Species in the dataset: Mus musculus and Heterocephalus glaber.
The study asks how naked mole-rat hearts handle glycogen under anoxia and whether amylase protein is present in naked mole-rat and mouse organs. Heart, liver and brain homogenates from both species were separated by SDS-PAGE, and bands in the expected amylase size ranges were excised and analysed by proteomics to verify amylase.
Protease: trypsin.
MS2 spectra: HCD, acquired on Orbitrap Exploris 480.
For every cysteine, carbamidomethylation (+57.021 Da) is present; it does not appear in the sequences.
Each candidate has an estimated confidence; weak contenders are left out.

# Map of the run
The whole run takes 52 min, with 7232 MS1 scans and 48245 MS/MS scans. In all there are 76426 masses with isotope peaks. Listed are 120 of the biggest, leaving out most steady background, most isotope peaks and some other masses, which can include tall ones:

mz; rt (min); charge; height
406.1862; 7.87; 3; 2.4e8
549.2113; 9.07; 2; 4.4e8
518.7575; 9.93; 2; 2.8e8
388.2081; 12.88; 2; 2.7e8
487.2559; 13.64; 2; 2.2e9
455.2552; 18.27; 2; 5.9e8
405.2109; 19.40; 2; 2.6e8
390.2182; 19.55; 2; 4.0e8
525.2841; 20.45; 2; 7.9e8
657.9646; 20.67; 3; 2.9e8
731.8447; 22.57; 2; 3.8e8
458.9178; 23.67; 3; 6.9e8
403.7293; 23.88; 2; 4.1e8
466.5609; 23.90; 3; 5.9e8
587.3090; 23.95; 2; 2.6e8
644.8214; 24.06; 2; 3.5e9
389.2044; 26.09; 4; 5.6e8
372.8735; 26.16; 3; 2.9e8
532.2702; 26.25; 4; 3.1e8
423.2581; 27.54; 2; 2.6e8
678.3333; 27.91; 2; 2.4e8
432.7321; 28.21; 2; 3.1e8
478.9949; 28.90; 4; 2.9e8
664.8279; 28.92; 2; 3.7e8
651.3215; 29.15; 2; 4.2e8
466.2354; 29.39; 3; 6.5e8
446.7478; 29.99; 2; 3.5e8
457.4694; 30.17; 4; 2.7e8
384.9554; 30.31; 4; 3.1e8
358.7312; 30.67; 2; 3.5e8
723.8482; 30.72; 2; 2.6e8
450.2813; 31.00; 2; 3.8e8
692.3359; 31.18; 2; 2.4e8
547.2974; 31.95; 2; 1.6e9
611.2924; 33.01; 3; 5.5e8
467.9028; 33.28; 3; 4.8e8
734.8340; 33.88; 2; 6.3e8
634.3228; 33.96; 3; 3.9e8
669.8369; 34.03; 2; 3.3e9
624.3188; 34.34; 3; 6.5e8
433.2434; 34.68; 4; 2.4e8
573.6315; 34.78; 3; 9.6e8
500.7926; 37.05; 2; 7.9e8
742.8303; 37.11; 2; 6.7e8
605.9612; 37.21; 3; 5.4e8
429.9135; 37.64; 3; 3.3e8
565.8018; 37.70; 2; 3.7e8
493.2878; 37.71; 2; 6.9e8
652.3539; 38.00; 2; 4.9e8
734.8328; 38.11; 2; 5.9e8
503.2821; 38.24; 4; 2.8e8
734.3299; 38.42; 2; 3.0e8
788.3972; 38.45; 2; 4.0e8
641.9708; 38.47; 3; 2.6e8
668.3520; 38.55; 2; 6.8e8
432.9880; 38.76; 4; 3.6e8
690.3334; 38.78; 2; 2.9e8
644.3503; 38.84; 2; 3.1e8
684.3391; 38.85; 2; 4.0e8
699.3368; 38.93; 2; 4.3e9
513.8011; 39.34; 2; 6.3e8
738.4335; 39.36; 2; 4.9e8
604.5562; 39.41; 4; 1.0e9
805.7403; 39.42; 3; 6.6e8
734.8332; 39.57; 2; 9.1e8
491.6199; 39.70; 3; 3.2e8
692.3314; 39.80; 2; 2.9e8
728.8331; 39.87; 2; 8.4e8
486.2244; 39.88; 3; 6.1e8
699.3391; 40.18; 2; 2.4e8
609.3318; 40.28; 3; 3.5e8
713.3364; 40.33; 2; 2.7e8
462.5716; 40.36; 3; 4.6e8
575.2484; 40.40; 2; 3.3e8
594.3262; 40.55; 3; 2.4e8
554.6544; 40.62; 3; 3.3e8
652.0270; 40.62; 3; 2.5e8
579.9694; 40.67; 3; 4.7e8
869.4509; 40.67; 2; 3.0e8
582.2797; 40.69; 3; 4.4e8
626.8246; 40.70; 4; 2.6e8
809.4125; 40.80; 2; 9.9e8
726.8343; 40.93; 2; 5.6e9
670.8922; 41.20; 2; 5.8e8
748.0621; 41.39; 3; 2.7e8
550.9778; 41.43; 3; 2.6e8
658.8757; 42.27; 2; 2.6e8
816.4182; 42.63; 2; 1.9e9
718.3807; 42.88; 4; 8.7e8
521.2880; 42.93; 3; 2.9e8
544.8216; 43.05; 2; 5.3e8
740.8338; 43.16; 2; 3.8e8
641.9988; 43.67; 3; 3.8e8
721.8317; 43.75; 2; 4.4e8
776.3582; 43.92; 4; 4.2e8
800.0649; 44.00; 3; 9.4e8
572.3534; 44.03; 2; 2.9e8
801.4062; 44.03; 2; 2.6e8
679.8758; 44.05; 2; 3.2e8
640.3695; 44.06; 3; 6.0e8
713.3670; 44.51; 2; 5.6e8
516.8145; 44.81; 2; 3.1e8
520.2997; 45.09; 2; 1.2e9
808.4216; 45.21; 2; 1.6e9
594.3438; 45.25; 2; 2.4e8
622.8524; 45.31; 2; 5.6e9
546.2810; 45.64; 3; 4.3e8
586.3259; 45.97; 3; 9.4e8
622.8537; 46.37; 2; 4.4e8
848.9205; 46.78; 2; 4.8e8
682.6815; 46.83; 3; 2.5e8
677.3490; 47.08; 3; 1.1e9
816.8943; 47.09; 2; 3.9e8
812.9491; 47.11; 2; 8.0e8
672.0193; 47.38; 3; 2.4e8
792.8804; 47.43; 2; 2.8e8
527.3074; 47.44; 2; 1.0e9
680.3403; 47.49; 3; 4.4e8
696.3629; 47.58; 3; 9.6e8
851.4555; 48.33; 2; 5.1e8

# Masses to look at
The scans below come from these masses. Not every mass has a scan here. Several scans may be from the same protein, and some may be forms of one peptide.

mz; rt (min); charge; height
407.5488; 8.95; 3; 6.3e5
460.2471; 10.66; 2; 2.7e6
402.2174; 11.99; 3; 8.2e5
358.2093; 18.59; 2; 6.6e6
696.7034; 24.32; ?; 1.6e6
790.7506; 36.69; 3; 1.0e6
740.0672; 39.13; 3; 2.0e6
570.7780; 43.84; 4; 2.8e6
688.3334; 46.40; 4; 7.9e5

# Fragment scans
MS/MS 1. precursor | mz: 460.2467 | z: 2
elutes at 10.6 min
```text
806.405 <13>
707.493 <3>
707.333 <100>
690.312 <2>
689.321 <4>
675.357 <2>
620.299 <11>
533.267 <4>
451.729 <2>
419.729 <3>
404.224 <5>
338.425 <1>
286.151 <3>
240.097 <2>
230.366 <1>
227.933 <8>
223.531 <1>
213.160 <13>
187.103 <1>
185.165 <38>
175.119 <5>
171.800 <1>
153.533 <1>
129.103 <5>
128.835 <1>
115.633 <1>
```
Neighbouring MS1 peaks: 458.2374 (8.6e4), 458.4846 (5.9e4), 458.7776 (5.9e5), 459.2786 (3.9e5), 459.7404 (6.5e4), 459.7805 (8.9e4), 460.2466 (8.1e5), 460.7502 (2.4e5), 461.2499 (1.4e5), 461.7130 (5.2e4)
Fragment assignments: 175.119 [y1+]; 404.224 [y3+]; 533.267 [y4+]; 620.299 [y5+]; 707.333 [y6+]; 806.405 [y7+]; 213.160 [b2+]; 286.151 [y2-NH3+]; 689.321 [y6-H2O+]; 690.312 [y6-NH3+]; 185.165 [a2+]; 451.729 [prec-NH3++]
Proposed sequence: LVSSETQR
Conf.: very strong

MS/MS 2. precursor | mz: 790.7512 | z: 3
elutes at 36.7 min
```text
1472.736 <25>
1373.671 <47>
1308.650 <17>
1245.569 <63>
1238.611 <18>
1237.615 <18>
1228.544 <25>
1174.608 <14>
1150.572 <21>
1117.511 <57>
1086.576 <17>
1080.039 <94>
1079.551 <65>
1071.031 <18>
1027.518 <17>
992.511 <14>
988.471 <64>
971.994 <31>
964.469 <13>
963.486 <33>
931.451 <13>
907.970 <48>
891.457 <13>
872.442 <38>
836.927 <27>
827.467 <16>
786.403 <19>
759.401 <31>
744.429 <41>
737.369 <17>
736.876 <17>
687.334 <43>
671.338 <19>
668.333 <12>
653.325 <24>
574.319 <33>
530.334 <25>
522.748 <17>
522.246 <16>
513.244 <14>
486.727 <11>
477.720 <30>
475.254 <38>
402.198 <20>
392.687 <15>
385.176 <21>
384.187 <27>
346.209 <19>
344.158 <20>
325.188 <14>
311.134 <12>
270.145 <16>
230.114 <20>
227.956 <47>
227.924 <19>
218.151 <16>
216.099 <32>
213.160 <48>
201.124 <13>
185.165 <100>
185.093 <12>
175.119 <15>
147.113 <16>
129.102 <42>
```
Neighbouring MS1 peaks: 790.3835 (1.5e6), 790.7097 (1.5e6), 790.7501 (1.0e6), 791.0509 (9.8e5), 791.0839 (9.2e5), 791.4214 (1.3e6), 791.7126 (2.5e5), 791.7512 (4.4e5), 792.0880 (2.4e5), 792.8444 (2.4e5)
Fragment assignments: 175.119 [y1+]; 530.334 [y4+]; 759.401 [y6+]; 931.451 [y8+]; 988.471 [y9+]; 1117.511 [y10+]; 1245.569 [y11+]; 1373.671 [y12+]; 687.334 [y12++]; 1472.736 [y13+]; 736.876 [y13++]; 786.403 [y14++]; 836.927 [y15++]; 872.442 [y16++]; 907.970 [y17++]; 971.994 [y18++]; 1079.551 [y20++]; 213.160 [b2+]; 1228.544 [y11-NH3+]; 963.486 [y18-NH3++]; 1027.518 [y19-NH3++]; 1071.031 [y20-NH3++]; 185.165 [a2+]; 201.124 [LS internal]; 216.099 [SQ internal]; 344.158 [SQQ internal]
Proposed sequence: VLSQQAATVVKQEGGDNDLIER
Conf.: very strong
Probable second peptide in the scan: QTTAPATMSTAASGTTM[+15.9949]GLVEQAK (3+), giving 147.113 [y1+]; 218.151 [y2+]; 230.114 [b2+]; 346.209 [y3+]; 402.198 [b4+]; 475.254 [y4+]; 574.319 [y5+]; 671.338 [b7+]; 744.429 [y7+]; 891.457 [y8+]; 992.511 [y9+]; 1150.572 [y11+]; 1237.615 [y12+]; 1308.650 [y13+]

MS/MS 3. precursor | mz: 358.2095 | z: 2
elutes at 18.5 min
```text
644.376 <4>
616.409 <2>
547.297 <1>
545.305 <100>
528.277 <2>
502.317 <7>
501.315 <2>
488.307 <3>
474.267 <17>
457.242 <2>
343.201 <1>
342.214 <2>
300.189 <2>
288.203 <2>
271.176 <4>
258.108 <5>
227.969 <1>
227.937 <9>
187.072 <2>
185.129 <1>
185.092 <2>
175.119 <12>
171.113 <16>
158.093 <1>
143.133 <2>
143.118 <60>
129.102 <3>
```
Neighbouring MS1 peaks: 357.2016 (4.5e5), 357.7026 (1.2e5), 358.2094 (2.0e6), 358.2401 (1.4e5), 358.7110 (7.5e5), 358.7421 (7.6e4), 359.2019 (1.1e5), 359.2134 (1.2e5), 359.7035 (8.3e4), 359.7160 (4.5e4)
Fragment assignments: 175.119 [y1+]; 288.203 [y2+]; 474.267 [y4+]; 545.305 [y5+]; 644.376 [y6+]; 171.113 [b2+]; 158.093 [y1-NH3+]; 271.176 [y2-NH3+]; 342.214 [y3-NH3+]; 457.242 [y4-NH3+]; 528.277 [y5-NH3+]; 143.118 [a2+]; 185.129 [AI internal]; 187.072 [AD internal]; 258.108 [ADA internal]
Proposed sequence: AVADAIR
Conf.: strong

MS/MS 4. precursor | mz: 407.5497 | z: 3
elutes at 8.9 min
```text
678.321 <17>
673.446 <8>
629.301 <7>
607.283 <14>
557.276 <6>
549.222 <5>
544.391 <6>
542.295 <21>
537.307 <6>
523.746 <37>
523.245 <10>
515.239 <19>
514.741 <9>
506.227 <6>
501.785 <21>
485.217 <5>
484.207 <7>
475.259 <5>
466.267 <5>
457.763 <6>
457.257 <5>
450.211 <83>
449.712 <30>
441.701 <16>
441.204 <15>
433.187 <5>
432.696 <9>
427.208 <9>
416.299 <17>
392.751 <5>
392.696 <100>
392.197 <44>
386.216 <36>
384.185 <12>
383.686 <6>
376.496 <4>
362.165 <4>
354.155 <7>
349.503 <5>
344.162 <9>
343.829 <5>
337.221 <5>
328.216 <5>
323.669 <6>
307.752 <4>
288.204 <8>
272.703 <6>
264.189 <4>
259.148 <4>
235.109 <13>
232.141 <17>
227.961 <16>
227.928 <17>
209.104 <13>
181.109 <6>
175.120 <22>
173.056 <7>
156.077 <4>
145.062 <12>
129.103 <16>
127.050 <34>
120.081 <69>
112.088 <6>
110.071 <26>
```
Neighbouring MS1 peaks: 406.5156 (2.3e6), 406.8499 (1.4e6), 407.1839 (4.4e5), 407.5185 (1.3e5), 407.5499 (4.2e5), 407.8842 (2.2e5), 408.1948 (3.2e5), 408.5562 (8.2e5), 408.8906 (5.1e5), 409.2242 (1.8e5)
Fragment assignments: 175.120 [y1+]; 288.204 [y2+]; 416.299 [y3+]; 544.391 [y4+]; 272.703 [y4++]; 673.446 [y5+]; 337.221 [y5++]; 466.267 [y7++]; 501.785 [y8++]; 537.307 [y9++]; 264.189 [y4-NH3++]; 328.216 [y5-H2O++]; 457.257 [y7-H2O++]; 484.207 [b5-CH4SO+]; 386.216 [prec-CH4SO+++]; 112.088 [immonium R-NH3]
Proposed sequence: M[+15.9949]AAEEEKKLR
Conf.: strong

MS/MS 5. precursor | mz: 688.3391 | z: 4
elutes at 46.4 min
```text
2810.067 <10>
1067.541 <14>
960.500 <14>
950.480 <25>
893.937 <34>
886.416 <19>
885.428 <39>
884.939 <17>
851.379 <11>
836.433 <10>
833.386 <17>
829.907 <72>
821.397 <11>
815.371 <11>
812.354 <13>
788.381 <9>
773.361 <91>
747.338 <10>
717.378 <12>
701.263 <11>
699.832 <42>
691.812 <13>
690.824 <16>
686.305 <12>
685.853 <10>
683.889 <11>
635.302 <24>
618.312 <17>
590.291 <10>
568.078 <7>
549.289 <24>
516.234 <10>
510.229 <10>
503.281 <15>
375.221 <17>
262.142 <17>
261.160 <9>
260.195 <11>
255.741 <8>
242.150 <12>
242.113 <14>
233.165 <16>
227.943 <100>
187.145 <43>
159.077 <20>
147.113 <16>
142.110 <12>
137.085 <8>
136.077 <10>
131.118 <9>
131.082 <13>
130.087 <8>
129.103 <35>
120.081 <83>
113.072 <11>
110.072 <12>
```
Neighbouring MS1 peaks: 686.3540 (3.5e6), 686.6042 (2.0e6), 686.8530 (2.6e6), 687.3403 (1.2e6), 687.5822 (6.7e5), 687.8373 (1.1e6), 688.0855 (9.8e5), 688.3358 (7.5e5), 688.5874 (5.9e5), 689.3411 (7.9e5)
Fragment assignments: 147.113 [y1+]; 262.142 [y2+]; 375.221 [y3+]; 503.281 [y4+]; 618.312 [y5+]; 717.378 [y6+]; 960.500 [y8+]; 549.289 [y9++]; 635.302 [y11++]; 699.832 [y12++]; 773.361 [y13++]; 829.907 [y14++]; 893.937 [y15++]; 950.480 [y16++]; 1067.541 [y18++]; 159.077 [b2+]; 851.379 [b9+]; 129.103 [y1-H2O+]; 130.087 [y1-NH3+]; 690.824 [y12-H2O++]; 821.397 [y14-NH3++]; 884.939 [y15-H2O++]; 885.428 [y15-NH3++]; 242.113 [b3-H2O+]; 686.305 [b8-H2O+]; 833.386 [b9-H2O+]; 131.082 [a2+]; 233.165 [FL-CO internal]; 242.150 [LQ internal]; 261.160 [FL internal]; 110.072 [immonium H]; 120.081 [immonium F]
Proposed sequence: GTTGTQASFLQLFEGDHDKVDQLDK
Conf.: very strong

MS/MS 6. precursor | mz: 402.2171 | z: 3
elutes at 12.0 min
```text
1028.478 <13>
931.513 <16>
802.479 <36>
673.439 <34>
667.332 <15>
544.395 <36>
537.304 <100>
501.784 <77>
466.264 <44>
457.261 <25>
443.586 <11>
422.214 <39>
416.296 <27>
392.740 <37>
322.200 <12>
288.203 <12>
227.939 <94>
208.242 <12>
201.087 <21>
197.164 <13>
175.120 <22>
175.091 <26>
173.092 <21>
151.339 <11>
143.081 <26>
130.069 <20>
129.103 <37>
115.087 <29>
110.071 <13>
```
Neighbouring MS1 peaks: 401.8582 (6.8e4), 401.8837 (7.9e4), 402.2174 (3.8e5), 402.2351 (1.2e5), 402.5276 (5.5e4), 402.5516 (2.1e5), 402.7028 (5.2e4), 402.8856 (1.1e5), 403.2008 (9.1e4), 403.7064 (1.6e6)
Against scan 4, the neutral mass is about 16.00 Da lighter. Shared peaks include scan 4's y1+, y2+, y3+, y4+, y5+, y7++, y8++ and y9++.
Fragment assignments: 175.120 [y1+]; 288.203 [y2+]; 416.296 [y3+]; 544.395 [y4+]; 673.439 [y5+]; 802.479 [y6+]; 931.513 [y7+]; 466.264 [y7++]; 501.784 [y8++]; 537.304 [y9++]; 392.740 [y6-H2O++]; 457.261 [y7-H2O++]; 175.091 [a2+]; 115.087 [AA-CO internal]; 143.081 [AA internal]; 173.092 [AE-CO internal]; 201.087 [AE internal]
Proposed sequence: MAAEEEKKLR
Conf.: very strong

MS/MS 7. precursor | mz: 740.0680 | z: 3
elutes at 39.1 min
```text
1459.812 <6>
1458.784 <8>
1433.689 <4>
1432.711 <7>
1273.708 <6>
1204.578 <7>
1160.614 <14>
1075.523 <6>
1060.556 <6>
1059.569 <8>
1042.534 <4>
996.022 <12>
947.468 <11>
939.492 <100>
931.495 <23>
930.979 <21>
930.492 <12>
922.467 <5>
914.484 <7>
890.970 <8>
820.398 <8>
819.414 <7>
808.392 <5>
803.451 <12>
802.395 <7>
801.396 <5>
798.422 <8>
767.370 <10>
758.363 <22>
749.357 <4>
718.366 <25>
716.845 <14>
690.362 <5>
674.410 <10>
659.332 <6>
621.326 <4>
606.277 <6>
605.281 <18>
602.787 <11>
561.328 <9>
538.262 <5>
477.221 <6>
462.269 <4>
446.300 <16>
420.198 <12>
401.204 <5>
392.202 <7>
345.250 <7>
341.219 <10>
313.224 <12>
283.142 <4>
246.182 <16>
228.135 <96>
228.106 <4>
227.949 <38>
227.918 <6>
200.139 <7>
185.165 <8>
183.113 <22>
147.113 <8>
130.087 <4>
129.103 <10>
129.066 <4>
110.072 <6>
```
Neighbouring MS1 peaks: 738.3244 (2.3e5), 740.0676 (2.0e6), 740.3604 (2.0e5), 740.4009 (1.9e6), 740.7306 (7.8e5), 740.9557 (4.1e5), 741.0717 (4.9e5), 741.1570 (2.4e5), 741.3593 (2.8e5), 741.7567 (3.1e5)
Fragment assignments: 147.113 [y1+]; 246.182 [y2+]; 345.250 [y3+]; 446.300 [y4+]; 561.328 [y5+]; 674.410 [y6+]; 803.451 [y7+]; 1059.569 [y9+]; 1160.614 [y10+]; 1273.708 [y11+]; 1458.784 [y13+]; 798.422 [y14++]; 890.970 [y16++]; 939.492 [y17++]; 129.066 [b2+]; 228.135 [b3+]; 341.219 [b4+]; 129.103 [y1-H2O+]; 130.087 [y1-NH3+]; 914.484 [y8-NH3+]; 1042.534 [y9-NH3+]; 930.492 [y17-H2O++]; 930.979 [y17-NH3++]; 200.139 [a3+]; 313.224 [a4+]; 283.142 [PGQ internal]; 420.198 [PGQH internal]; 477.221 [PGQHG internal]; 605.281 [PGQHGQ internal]; 110.072 [immonium H]
Proposed sequence: GAVIPGQHGQITQQELDTVVK
Conf.: very strong

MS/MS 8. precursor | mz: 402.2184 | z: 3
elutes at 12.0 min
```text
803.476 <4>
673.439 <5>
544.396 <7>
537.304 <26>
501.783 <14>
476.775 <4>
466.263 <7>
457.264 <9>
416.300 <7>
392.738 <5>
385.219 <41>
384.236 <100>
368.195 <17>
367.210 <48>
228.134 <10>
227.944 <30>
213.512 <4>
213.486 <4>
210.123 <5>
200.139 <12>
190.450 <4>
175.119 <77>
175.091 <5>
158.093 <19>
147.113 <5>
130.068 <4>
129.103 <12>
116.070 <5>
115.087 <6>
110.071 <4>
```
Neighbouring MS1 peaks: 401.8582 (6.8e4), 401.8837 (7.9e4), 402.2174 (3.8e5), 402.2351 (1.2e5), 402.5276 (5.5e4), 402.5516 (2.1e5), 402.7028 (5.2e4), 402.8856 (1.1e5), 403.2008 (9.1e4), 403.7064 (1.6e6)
The same precursor as scan 6 and at about the same time. The peaks in common include scan 6's y1+, y3+, y4+, y5+, y7++, y8++ and y9++.
Fragment assignments: 175.119 [y1+]; 416.300 [y3+]; 544.396 [y4+]; 673.439 [y5+]; 466.263 [y7++]; 501.783 [y8++]; 537.304 [y9++]; 158.093 [y1-NH3+]; 200.139 [y3-NH3++]; 392.738 [y6-H2O++]; 457.264 [y7-H2O++]; 175.091 [a2+]
Proposed sequence: MAAEEEKKLR
Conf.: very strong

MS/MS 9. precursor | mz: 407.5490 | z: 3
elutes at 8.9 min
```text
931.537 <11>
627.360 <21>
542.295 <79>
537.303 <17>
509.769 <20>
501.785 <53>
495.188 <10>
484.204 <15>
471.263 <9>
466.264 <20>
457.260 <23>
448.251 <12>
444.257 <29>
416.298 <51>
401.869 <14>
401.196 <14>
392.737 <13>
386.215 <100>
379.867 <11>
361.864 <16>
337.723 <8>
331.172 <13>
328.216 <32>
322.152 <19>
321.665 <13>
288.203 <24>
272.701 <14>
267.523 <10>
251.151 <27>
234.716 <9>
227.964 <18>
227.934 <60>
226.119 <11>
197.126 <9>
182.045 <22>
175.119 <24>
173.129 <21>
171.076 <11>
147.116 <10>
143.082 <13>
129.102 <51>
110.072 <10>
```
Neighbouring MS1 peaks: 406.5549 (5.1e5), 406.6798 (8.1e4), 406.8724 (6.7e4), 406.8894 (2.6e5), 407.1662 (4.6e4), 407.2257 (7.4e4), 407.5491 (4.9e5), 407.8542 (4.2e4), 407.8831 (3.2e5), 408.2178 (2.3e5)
Same precursor as scan 4 and at about the same time. The peaks in common include that scan's y1+, y2+, y3+, y4++, y7++, y8++ and y9++.
Fragment assignments: 175.119 [y1+]; 288.203 [y2+]; 416.298 [y3+]; 272.701 [y4++]; 466.264 [y7++]; 501.785 [y8++]; 537.303 [y9++]; 328.216 [y5-H2O++]; 392.737 [y6-H2O++]; 457.260 [y7-H2O++]; 226.119 [b3-CH4SO+]; 484.204 [b5-CH4SO+]; 386.215 [prec-CH4SO+++]
Proposed sequence: M[+15.9949]AAEEEKKLR
Conf.: very strong

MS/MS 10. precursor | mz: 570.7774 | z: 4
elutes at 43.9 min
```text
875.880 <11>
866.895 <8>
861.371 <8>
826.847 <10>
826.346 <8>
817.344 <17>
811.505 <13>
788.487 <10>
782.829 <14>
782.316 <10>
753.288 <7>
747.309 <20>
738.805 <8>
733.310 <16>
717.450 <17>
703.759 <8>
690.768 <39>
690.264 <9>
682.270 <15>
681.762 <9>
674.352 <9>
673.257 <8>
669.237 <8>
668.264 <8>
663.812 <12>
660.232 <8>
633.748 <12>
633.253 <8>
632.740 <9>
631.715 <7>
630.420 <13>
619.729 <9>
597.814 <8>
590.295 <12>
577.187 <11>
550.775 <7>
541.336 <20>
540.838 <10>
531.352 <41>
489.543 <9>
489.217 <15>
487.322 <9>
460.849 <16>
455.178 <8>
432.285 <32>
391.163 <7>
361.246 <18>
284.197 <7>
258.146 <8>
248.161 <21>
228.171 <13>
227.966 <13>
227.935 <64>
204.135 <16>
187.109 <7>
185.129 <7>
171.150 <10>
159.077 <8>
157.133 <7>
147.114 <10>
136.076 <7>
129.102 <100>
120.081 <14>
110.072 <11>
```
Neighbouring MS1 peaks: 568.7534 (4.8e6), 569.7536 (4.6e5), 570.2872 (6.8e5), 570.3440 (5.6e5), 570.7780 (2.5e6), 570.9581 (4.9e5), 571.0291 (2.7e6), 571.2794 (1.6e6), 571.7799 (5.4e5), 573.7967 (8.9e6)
Fragment assignments: -
Proposed sequence: no reliable match

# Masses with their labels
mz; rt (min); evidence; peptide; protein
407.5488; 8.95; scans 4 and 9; M[+15.9949]AAEEEKKLR; Adsl
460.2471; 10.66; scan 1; LVSSETQR; Ears2
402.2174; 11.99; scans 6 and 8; MAAEEEKKLR; Adsl
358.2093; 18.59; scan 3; AVADAIR; Cct4
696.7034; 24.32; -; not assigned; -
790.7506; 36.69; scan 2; VLSQQAATVVKQEGGDNDLIER; Adsl
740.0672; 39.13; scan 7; GAVIPGQHGQITQQELDTVVK; LMAN1
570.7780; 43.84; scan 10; not assigned; -
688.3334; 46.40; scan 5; GTTGTQASFLQLFEGDHDKVDQLDK; Adsl

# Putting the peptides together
- Scans 2, 4, 5, 6, 8 and 9: 3 peptides of Adenylosuccinate lyase (Adsl, A0AAX6QXD8, Heterocephalus glaber). These scans cover residues 76-85, 220-244 and 425-446 of its 504 residues.